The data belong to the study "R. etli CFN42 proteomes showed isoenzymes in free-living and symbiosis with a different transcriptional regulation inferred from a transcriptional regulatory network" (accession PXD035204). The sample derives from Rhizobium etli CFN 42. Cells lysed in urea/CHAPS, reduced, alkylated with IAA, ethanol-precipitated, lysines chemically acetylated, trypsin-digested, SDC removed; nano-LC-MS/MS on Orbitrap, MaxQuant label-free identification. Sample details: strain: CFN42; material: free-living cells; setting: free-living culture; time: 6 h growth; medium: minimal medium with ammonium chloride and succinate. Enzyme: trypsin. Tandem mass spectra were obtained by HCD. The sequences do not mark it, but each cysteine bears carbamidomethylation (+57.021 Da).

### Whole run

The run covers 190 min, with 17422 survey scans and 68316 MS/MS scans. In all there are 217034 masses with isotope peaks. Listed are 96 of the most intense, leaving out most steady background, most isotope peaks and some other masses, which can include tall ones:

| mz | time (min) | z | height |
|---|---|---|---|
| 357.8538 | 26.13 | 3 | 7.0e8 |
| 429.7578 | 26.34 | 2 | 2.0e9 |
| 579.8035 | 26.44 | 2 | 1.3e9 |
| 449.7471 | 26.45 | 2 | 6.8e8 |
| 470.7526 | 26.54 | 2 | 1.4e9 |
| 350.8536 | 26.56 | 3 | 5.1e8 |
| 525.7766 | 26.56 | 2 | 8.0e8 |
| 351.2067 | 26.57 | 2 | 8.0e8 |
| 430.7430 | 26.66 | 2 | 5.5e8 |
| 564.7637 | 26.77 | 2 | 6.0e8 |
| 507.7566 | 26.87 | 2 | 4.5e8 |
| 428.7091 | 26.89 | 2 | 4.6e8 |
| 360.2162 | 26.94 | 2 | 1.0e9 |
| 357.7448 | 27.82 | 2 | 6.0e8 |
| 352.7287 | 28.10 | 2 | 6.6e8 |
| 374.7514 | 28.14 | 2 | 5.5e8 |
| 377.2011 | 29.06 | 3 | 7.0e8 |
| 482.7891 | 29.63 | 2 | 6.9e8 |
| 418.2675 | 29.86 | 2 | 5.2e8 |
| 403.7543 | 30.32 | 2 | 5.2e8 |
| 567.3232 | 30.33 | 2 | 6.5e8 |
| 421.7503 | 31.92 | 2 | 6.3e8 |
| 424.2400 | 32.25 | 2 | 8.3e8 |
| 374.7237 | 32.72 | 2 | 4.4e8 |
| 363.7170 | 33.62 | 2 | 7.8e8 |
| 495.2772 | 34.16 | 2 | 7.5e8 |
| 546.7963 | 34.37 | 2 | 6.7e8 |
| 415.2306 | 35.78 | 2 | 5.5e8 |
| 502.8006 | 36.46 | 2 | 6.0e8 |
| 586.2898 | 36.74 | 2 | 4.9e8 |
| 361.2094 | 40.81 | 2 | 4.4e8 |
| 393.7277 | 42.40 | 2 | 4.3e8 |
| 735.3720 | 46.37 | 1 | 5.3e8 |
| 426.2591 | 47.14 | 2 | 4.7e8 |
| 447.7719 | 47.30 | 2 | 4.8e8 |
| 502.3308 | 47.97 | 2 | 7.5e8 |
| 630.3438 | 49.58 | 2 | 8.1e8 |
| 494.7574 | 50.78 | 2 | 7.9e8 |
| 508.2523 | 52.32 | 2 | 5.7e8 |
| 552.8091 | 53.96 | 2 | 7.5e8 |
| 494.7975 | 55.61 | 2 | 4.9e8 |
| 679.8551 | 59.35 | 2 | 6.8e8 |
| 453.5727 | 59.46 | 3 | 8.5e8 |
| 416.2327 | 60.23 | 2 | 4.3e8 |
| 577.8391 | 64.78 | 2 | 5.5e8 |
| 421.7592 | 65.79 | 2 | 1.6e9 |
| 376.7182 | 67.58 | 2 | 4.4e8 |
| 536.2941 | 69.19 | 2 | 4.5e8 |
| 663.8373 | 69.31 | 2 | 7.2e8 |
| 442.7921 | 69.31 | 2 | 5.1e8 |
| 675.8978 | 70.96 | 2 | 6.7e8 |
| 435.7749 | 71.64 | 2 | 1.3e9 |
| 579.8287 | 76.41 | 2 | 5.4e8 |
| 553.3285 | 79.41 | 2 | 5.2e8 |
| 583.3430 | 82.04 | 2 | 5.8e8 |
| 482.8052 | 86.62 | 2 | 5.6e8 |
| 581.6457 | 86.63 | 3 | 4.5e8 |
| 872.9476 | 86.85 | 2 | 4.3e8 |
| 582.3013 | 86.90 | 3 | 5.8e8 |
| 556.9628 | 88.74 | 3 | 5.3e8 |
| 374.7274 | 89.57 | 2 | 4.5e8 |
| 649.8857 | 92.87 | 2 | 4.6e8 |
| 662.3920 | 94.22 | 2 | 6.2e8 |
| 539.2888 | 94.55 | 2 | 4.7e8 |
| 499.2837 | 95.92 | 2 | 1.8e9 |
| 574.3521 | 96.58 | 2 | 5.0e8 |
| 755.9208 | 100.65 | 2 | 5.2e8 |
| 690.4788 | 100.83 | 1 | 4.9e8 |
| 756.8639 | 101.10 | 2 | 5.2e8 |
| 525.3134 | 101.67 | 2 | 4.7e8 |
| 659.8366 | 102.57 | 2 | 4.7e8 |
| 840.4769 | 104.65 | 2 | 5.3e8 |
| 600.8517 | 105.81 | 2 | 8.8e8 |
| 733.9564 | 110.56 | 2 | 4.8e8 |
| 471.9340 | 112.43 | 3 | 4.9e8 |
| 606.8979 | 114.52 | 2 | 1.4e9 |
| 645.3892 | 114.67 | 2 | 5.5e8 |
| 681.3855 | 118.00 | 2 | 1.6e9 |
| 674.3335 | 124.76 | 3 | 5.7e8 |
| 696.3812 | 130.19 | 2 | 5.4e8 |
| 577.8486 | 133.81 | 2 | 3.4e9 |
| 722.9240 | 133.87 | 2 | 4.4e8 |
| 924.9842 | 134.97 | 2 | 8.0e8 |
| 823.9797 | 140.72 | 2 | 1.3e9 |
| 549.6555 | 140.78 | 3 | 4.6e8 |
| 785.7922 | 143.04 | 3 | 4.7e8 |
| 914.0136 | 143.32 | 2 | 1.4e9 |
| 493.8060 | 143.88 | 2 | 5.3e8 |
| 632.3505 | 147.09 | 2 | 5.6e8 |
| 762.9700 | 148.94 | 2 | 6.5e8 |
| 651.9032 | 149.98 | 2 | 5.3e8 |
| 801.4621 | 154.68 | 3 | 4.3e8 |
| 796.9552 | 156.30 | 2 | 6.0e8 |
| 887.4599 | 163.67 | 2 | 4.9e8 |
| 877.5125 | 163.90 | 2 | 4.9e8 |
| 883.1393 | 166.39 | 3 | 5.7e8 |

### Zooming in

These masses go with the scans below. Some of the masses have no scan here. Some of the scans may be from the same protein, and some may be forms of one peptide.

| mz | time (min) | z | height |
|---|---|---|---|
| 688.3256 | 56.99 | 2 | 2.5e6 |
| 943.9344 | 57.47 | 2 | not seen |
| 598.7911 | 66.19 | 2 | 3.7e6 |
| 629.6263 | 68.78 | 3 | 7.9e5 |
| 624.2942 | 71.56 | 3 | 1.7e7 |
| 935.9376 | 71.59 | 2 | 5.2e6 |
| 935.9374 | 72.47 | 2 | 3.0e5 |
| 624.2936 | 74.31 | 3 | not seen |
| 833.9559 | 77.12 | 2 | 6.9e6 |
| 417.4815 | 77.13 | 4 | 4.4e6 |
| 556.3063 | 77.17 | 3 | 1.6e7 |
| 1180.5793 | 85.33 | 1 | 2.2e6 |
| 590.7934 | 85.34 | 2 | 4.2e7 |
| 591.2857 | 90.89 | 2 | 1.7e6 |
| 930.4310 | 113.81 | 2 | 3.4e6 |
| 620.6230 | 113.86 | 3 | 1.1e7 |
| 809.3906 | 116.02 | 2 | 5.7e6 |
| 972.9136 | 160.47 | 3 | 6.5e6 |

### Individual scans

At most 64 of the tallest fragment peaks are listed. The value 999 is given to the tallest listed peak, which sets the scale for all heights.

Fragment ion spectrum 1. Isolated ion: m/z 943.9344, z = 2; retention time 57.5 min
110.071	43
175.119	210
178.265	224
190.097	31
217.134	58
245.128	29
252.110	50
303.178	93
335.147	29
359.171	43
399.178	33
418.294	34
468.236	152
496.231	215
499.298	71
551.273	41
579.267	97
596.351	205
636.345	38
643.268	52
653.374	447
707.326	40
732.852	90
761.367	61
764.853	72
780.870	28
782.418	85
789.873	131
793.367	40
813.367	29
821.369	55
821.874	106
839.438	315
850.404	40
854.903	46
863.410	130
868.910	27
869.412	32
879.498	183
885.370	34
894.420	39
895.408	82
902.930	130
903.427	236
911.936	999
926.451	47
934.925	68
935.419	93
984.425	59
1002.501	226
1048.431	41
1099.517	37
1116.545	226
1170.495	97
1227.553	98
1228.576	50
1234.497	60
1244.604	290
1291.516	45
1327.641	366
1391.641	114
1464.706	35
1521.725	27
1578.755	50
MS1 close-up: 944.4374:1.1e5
Call: PFGGHM(ox)QNYGEGPPVQR
Confidence: very strong
From: Succinate dehydrogenase flavoprotein subunit (sdhA, Q2K3E5)
Interpreted peaks: immonium H (110.071); y1 (175.119); a2 (217.134); b2 (245.128); int GGH (252.110); y2 (303.178); b4 (359.171); int FGGH (399.178); a5 (468.236); b5 (496.231); y4 (499.298); b6-CH4SO (579.267); y5 (596.351); y6-NH3 (636.345); b6 (643.268); y6 (653.374); b7-CH4SO (707.326); y13-CH4SO²⁺ (732.852); y14-CH4SO²⁺ (761.367); y13²⁺ (764.853); y7 (782.418); y15-CH4SO²⁺ (789.873); y14²⁺ (793.367); y15-NH3²⁺ (813.367); b8-CH4SO (821.369); y15²⁺ (821.874); y8 (839.438); y16-CH4SO²⁺ (863.410); b8 (885.370); y16²⁺ (895.408); precursor-CH4SO²⁺ (911.936); precursor-H2O²⁺ (934.925); precursor-NH3²⁺ (935.419); y9 (1002.501); b9 (1048.431); y10-NH3 (1099.517); y10 (1116.545); b11-CH4SO (1170.495); b11 (1234.497); y11 (1244.604); b12 (1291.516); y12-CH4SO (1327.641); y12 (1391.641); y13-CH4SO (1464.706); y14-CH4SO (1521.725)

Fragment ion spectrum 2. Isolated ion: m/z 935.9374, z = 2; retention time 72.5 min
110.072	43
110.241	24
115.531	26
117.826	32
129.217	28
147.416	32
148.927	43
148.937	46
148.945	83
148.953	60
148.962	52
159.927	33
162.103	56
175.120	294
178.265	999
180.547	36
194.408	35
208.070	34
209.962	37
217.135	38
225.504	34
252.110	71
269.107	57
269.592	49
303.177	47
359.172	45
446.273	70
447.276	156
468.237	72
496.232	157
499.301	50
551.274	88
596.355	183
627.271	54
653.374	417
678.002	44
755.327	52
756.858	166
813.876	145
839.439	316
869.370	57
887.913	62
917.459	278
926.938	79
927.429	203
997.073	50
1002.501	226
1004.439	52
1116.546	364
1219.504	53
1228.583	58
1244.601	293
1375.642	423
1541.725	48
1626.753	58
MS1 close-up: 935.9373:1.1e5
Relative to scan 1, the neutral mass is about 15.99 Da lighter. Recurring here: that scan's y2, y4, y5, y6, y8, y9, y10 and y11. Moved by the same mass, divided by the ion's charge: that scan's b6 to 627.271, b8 to 869.370, y12 to 1375.642, y13²⁺ to 756.858, y15²⁺ to 813.876.
Call: PFGGHMQNYGEGPPVQR
Confidence: very strong
From: Succinate dehydrogenase flavoprotein subunit (sdhA, Q2K3E5)
Interpreted peaks: immonium H (110.072); y1 (175.120); a2 (217.135); int GGH (252.110); int HM (269.107); y2 (303.177); b4 (359.172); a5 (468.237); b5 (496.232); y4 (499.301); y5 (596.355); b6 (627.271); y6 (653.374); b7 (755.327); y13²⁺ (756.858); y15²⁺ (813.876); y8 (839.439); b8 (869.370); precursor-H2O²⁺ (926.938); precursor-NH3²⁺ (927.429); y9 (1002.501); y10 (1116.546); y11 (1244.601); y12 (1375.642); y15 (1626.753)

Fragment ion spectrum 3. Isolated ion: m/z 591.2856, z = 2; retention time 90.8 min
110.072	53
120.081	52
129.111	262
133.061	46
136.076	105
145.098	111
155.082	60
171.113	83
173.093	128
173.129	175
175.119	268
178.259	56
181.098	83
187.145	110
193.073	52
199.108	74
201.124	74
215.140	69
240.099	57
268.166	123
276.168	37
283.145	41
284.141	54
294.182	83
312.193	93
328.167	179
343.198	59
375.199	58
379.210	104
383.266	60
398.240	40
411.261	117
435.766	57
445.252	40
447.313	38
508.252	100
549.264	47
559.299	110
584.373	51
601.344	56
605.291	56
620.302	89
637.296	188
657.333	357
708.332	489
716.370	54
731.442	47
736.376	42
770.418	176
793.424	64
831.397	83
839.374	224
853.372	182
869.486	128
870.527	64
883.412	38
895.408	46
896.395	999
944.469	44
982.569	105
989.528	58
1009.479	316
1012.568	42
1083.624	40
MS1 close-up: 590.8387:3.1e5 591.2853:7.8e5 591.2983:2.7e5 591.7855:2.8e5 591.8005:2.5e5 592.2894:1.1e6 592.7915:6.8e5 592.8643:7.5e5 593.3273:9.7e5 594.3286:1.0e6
Call: ATLGMAEQ(deam)GFR
Confidence: very strong
From: Succinate dehydrogenase flavoprotein subunit (sdhA, Q2K3E5)
Interpreted peaks: immonium F (120.081); a2 (145.098); b2-H2O (155.082); int LG (171.113); b2 (173.093); y1 (175.119); int TL-CO (187.145); int TL (215.140); b3-H2O (268.166); b4 (343.198); y3 (379.210); y4 (508.252); y5 (637.296); y6 (708.332); y7 (839.374); y8 (896.395); y9 (1009.479)

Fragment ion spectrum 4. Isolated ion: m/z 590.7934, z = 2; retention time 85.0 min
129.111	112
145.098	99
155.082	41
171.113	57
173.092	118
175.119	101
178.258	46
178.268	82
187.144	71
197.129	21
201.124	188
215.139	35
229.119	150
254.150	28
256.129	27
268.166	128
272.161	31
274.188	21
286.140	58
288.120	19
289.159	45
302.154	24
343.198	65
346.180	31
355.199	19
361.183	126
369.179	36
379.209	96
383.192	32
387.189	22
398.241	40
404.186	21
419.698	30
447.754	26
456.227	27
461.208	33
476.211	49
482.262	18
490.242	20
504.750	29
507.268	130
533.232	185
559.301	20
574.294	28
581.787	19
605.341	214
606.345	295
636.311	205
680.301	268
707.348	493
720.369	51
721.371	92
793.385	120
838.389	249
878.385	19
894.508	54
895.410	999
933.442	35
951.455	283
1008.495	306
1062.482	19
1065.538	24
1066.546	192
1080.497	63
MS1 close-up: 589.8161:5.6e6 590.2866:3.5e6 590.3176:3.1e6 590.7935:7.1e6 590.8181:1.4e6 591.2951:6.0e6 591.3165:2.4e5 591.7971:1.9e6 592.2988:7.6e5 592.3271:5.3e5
Relative to scan 3, this peptide measures about 0.98 Da lighter. Recurring here: scan 3's b2, b4, y1 and y3. Shifted by that mass: scan 3's y4 to 507.268, y5 to 636.311, y6 to 707.348, y7 to 838.389, y8 to 895.410.
Call: ATLGMAEQGFR
Confidence: very strong
From: Succinate dehydrogenase flavoprotein subunit (sdhA, Q2K3E5)
Interpreted peaks: a2 (145.098); b2-H2O (155.082); int LG (171.113); b2 (173.092); y1 (175.119); int TL-CO (187.144); int TL-H2O (197.129); int TL (215.139); int TLG-H2O (254.150); b3-H2O (268.166); int TLG (272.161); int LGM (302.154); b4 (343.198); y3 (379.209); y7²⁺ (419.698); b5-H2O (456.227); y4-NH3 (490.242); y9²⁺ (504.750); y4 (507.268); precursor-H2O²⁺ (581.787); y5 (636.311); y6 (707.348); y7 (838.389); y8-NH3 (878.385); y8 (895.410); y9 (1008.495)

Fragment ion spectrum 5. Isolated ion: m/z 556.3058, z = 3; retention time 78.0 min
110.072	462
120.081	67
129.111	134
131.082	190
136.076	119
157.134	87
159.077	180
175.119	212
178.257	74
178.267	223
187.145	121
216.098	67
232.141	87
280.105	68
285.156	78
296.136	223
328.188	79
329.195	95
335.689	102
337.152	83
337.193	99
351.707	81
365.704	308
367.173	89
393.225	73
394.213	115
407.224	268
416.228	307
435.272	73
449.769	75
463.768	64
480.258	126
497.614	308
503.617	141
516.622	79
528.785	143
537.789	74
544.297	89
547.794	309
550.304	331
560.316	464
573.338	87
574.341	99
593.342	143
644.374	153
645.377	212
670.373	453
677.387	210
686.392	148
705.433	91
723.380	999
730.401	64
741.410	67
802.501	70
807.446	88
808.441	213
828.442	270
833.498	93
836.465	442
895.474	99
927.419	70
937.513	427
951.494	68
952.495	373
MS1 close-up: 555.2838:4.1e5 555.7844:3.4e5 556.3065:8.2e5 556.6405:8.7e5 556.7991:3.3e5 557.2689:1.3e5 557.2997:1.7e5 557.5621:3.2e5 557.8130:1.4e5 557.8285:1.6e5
Call: TGHAILHTLYGQSLR
Confidence: very strong
From: Succinate dehydrogenase flavoprotein subunit (sdhA, Q2K3E5)
Interpreted peaks: immonium H (110.072); a2 (131.082); immonium Y (136.076); b2 (159.077); y1 (175.119); int QS (216.098); b3 (296.136); b7²⁺ (365.704); b4 (367.173); b8-H2O²⁺ (407.224); b8²⁺ (416.228); int HAIL (435.272); b9-H2O²⁺ (463.768); b5 (480.258); y13³⁺ (503.617); y9-H2O²⁺ (528.785); y9²⁺ (537.789); precursor-H2O³⁺ (550.304); y5 (560.316); b6 (593.342); y12-H2O²⁺ (677.387); y12²⁺ (686.392); y6 (723.380); b7 (730.401); y7 (836.465); y8 (937.513)

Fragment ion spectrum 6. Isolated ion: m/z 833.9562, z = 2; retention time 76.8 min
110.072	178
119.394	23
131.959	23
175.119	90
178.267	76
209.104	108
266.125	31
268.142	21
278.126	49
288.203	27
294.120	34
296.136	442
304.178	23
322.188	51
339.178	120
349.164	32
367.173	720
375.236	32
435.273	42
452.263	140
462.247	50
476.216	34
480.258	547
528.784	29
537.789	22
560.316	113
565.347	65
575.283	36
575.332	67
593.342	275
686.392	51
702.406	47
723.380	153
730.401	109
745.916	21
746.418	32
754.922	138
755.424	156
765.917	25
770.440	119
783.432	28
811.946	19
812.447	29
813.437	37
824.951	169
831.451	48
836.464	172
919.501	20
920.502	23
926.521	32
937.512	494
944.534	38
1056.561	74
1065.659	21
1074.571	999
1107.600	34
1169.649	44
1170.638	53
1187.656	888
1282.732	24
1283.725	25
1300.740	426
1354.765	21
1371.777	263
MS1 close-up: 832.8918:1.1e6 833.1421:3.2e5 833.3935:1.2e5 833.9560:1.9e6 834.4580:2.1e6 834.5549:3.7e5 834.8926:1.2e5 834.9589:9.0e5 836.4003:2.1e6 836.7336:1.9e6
Same neutral mass as scan 5, at another charge. The peaks in common include scan 5's b7, y1, y5, y6, y7, y8, y9²⁺ and y12²⁺.
Call: TGHAILHTLYGQSLR
Confidence: very strong
From: Succinate dehydrogenase flavoprotein subunit (sdhA, Q2K3E5)
Interpreted peaks: immonium H (110.072); y1 (175.119); int HA (209.104); int GHA (266.125); a3 (268.142); b3-H2O (278.126); y2 (288.203); b3 (296.136); int HAI (322.188); a4 (339.178); b4-H2O (349.164); b4 (367.173); y3 (375.236); int HAIL (435.273); a5 (452.263); b5-H2O (462.247); b5 (480.258); y9-H2O²⁺ (528.784); y9²⁺ (537.789); y5 (560.316); a6 (565.347); b6-H2O (575.332); b6 (593.342); y12²⁺ (686.392); a7 (702.406); y6 (723.380); b7 (730.401); y13-H2O²⁺ (745.916); y13-H2O²⁺ 13C (746.418); y13²⁺ (754.922); y13²⁺ 13C (755.424); y14²⁺ (783.432); b8-H2O (813.437); precursor-H2O²⁺ (824.951); b8 (831.451); y7 (836.464); y8-H2O (919.501); b9-H2O (926.521); y8 (937.512); b9 (944.534); y9-H2O (1056.561); y9 (1074.571); b10 (1107.600); y10-H2O (1169.649); y10-NH3 (1170.638); y10 (1187.656); y11-H2O (1282.732); y11-NH3 (1283.725); y11 (1300.740); y12 (1371.777)

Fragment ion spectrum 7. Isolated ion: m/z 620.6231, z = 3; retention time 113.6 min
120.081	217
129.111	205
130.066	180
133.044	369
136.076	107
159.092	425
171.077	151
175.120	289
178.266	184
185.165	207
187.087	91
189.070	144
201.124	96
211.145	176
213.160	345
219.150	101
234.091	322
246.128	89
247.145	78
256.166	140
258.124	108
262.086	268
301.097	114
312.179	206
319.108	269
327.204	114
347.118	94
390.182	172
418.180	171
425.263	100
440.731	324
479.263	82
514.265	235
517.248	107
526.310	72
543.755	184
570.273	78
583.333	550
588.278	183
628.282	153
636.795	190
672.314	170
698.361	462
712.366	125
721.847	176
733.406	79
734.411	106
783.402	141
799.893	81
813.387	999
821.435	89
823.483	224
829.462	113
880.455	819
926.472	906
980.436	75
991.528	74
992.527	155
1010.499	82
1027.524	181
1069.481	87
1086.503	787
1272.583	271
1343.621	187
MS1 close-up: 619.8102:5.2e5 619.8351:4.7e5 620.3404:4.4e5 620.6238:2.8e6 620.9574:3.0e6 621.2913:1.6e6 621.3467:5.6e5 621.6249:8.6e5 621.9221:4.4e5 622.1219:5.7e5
Call: CTGVVAWCLDDGTIHR
Confidence: very strong
From: Succinate dehydrogenase flavoprotein subunit (sdhA, Q2K3E5)
Interpreted peaks: a1 (133.044); immonium W (159.092); y1 (175.120); a2 (234.091); int GVV (256.166); int AW (258.124); b2 (262.086); b3-H2O (301.097); y2 (312.179); b3 (319.108); int GVVA (327.204); int WC (347.118); a4 (390.182); b4 (418.180); y3 (425.263); b5 (517.248); y4 (526.310); y9²⁺ (543.755); b6-H2O (570.273); y5 (583.333); b6 (588.278); y10-NH3²⁺ (628.282); y10²⁺ (636.795); y11²⁺ (672.314); y6 (698.361); y12²⁺ (721.847); y14²⁺ (799.893); y7 (813.387); y8 (926.472); y9-NH3 (1069.481); y9 (1086.503); y10 (1272.583); y11 (1343.621)

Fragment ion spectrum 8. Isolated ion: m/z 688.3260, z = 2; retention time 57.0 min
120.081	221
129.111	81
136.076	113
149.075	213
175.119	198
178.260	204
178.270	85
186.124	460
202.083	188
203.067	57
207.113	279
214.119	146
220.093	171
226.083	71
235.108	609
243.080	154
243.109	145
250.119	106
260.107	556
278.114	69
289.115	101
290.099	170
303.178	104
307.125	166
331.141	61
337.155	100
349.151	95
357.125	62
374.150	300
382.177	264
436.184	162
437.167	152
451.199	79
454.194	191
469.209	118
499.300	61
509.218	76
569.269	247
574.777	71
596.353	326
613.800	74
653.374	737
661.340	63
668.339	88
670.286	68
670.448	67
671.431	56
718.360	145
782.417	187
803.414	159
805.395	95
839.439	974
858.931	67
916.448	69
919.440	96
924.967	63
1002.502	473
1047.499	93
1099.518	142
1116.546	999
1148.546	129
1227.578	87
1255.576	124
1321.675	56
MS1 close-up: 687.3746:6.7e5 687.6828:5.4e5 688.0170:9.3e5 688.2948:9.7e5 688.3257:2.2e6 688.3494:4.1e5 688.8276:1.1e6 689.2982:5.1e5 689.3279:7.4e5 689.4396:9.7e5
Against scan 2, the neutral mass is about 495.22 Da lighter. Recurring here: scan 2's y1, y2, y4, y5, y6, y8, y9 and y10. Moved by the same mass: scan 2's b7 to 260.107 (b2 here), b8 to 374.150 (b3 here).
Call: MQNYGEGPPVQR
Confidence: very strong
From: Succinate dehydrogenase flavoprotein subunit (sdhA, Q2K3E5)
Interpreted peaks: immonium Y (136.076); y1 (175.119); b2-NH3 (243.080); int QN (243.109); int NY-CO (250.119); b2 (260.107); int NY (278.114); y2 (303.178); b3-NH3 (357.125); b3 (374.150); y4 (499.300); y5 (596.353); y11-H2O²⁺ (613.800); y6 (653.374); y7 (782.417); y8 (839.439); y9 (1002.502); y10-NH3 (1099.518); y10 (1116.546); y11-NH3 (1227.578)

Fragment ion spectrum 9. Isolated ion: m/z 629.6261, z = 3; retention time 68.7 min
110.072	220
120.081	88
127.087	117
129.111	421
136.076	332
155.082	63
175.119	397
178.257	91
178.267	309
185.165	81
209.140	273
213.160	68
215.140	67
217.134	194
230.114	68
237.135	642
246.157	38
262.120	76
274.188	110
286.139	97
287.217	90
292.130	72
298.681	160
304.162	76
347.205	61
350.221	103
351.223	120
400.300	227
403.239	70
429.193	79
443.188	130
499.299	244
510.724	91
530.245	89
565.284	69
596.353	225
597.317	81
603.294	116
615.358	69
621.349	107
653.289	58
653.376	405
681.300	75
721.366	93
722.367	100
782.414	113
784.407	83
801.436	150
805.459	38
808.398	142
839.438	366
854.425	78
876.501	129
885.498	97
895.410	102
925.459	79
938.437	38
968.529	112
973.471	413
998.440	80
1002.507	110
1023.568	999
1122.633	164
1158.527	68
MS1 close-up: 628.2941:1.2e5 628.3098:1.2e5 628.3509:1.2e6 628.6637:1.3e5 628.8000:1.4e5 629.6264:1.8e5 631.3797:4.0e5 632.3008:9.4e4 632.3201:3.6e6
Same neutral mass as scan 1, in a different charge state, but 11 min later. Recurring here: that scan's y1, y4, y5, y6, y7, y8, y9 and y16²⁺.
Call: PFGGHM(ox)QNYGEGPPVQR
Confidence: very strong
From: Succinate dehydrogenase flavoprotein subunit (sdhA, Q2K3E5)
Interpreted peaks: immonium H (110.072); immonium F (120.081); immonium Y (136.076); y1 (175.119); a2 (217.134); int FGG (262.120); y5²⁺ (298.681); b8²⁺ (443.188); y4 (499.299); y5 (596.353); y6 (653.376); y7 (782.414); y8 (839.438); y16²⁺ (895.410); y9 (1002.507)

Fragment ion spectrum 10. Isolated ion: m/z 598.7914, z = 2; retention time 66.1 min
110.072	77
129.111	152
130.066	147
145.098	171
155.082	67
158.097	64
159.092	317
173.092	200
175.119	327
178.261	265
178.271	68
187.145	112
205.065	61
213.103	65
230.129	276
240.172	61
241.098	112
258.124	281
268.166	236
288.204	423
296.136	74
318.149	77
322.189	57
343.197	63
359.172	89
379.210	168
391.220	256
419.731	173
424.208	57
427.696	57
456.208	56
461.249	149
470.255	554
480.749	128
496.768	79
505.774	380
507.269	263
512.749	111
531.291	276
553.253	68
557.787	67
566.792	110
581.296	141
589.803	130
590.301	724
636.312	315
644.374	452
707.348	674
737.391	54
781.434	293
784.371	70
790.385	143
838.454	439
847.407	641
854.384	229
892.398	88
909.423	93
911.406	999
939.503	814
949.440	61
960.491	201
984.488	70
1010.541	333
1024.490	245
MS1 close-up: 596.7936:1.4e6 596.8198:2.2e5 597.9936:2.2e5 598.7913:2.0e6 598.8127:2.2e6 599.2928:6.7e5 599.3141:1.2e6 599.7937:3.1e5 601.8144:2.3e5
Compared with scan 4, the neutral mass is about 16.00 Da heavier. Recurring here: scan 4's b2, b4, y1, y3, y4, y5 and y6. Shifted by that mass, divided by the ion's charge: scan 4's y7 to 854.384, y7²⁺ to 427.696, y8 to 911.406, y9 to 1024.490, y9²⁺ to 512.749.
Call: ATLGM(ox)AEQGFR
Confidence: very strong
From: Succinate dehydrogenase flavoprotein subunit (sdhA, Q2K3E5)
Interpreted peaks: a2 (145.098); b2-H2O (155.082); b2 (173.092); y1 (175.119); b3-H2O (268.166); int LGM(ox) (318.149); y2 (322.189); b4 (343.197); y3 (379.210); y8-CH4SO²⁺ (424.208); y7²⁺ (427.696); y8²⁺ (456.208); y9-CH4SO²⁺ (480.749); y4 (507.269); y9²⁺ (512.749); precursor-CH4SO²⁺ (566.792); y5 (636.312); y6 (707.348); y7-CH4SO (790.385); y8-CH4SO (847.407); y7 (854.384); y8 (911.406); y9-CH4SO (960.491); y9 (1024.490)
Likely also present: WATGHLNELR, charge 2, m/z 598.81; its peaks: b2 (258.124); y2 (288.204); b3 (359.172); y4 (531.291); b5 (553.253); y5 (644.374); y6 (781.434); y7 (838.454); b8 (909.423); y8 (939.503); y9 (1010.541)

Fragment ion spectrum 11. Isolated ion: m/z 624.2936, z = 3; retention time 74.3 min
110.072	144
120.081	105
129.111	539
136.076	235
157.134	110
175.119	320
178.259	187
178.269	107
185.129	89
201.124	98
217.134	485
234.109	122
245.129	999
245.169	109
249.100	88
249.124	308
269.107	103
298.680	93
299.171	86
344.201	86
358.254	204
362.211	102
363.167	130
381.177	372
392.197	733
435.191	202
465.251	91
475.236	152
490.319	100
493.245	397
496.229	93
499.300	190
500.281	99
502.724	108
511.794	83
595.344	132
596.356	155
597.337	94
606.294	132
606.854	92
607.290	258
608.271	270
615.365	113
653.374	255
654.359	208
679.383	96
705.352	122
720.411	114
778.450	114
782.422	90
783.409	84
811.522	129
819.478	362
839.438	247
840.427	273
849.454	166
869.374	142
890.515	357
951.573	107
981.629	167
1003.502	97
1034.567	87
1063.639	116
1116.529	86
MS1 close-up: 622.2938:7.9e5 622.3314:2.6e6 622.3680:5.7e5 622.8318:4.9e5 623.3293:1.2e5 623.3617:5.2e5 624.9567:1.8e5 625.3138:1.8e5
The same neutral mass as scan 2, at another charge, but 2 min later. The peaks in common include scan 2's b5, b8, y1, y4, y5, y6 and y8.
Call: PFGGHMQNYGEGPPVQR
Confidence: very strong
From: Succinate dehydrogenase flavoprotein subunit (sdhA, Q2K3E5)
Interpreted peaks: immonium H (110.072); immonium F (120.081); immonium Y (136.076); y1 (175.119); a2 (217.134); b2 (245.129); y5²⁺ (298.680); int EGPP (381.177); b8²⁺ (435.191); y9-NH3²⁺ (493.245); b5 (496.229); y4 (499.300); y5 (596.356); y6 (653.374); y7 (782.422); y8 (839.438); b8 (869.374)

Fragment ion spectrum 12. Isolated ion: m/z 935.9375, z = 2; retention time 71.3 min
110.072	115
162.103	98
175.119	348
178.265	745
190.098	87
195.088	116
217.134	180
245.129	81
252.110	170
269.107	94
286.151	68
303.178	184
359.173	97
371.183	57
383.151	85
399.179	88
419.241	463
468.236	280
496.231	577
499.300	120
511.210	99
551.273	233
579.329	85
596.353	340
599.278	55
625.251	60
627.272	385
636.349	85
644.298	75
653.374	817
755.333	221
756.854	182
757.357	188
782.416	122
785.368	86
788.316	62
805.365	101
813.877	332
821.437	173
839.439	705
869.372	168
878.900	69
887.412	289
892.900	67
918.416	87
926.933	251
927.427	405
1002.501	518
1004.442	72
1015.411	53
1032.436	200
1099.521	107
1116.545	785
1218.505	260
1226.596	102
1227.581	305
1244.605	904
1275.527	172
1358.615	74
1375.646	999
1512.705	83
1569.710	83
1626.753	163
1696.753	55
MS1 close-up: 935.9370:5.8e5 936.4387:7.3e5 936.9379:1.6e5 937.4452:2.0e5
The same precursor as scan 2. The peaks in common include that scan's y8, y9, y10, y11, y12, y13²⁺, y15 and y15²⁺.
Call: PFGGHMQNYGEGPPVQR
Confidence: very strong
From: Succinate dehydrogenase flavoprotein subunit (sdhA, Q2K3E5)
Interpreted peaks: immonium H (110.072); y1 (175.119); int GH (195.088); a2 (217.134); b2 (245.129); int GGH (252.110); int HM (269.107); y2-NH3 (286.151); y2 (303.178); b4 (359.173); int GGHM (383.151); int FGGH (399.179); a5 (468.236); b5 (496.231); y4 (499.300); int HMQN (511.210); y5-NH3 (579.329); y5 (596.353); a6 (599.278); b6 (627.272); y6-NH3 (636.349); y6 (653.374); b7 (755.333); y13²⁺ (756.854); y13²⁺ 13C (757.357); y7 (782.416); y14²⁺ (785.368); y15-NH3²⁺ (805.365); y15²⁺ (813.877); y8 (839.439); b8 (869.372); y16-NH3²⁺ (878.900); y16²⁺ (887.412); precursor-H2O²⁺ (926.933); precursor-NH3²⁺ (927.427); y9 (1002.501); a9 (1004.442); b9-NH3 (1015.411); b9 (1032.436); y10-NH3 (1099.521); y10 (1116.545); b11 (1218.505); y11-H2O (1226.596); y11-NH3 (1227.581); y11 (1244.605); b12 (1275.527); y12-NH3 (1358.615); y12 (1375.646); y13 (1512.705); y15 (1626.753); b16 (1696.753)

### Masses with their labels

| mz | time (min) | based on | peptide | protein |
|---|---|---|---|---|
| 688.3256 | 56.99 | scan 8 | MQNYGEGPPVQR | sdhA |
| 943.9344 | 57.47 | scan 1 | PFGGHM(ox)QNYGEGPPVQR | sdhA |
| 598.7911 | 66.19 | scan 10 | ATLGM(ox)AEQGFR | sdhA |
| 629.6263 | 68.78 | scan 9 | PFGGHM(ox)QNYGEGPPVQR | sdhA |
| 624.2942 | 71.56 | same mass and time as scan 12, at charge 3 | PFGGHMQNYGEGPPVQR | sdhA |
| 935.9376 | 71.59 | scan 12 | PFGGHMQNYGEGPPVQR | sdhA |
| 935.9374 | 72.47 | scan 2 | PFGGHMQNYGEGPPVQR | sdhA |
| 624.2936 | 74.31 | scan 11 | PFGGHMQNYGEGPPVQR | sdhA |
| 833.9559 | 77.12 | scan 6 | TGHAILHTLYGQSLR | sdhA |
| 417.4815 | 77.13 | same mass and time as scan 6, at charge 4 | TGHAILHTLYGQSLR | sdhA |
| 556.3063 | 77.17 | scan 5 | TGHAILHTLYGQSLR | sdhA |
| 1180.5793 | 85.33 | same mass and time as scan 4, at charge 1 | ATLGMAEQGFR | sdhA |
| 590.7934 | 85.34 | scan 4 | ATLGMAEQGFR | sdhA |
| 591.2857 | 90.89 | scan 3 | ATLGMAEQ(deam)GFR | sdhA |
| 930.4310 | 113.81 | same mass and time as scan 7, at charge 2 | CTGVVAWCLDDGTIHR | sdhA |
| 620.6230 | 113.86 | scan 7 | CTGVVAWCLDDGTIHR | sdhA |
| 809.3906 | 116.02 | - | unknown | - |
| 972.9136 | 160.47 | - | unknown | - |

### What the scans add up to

- Scans 1, 2, 3, 4, 5, 6, 7, 8, 9, 10, 11 and 12: 5 peptides of Succinate dehydrogenase flavoprotein subunit (sdhA, Q2K3E5). These scans cover residues 34-44, 130-146, 154-168 and 191-206 of its 613 residues.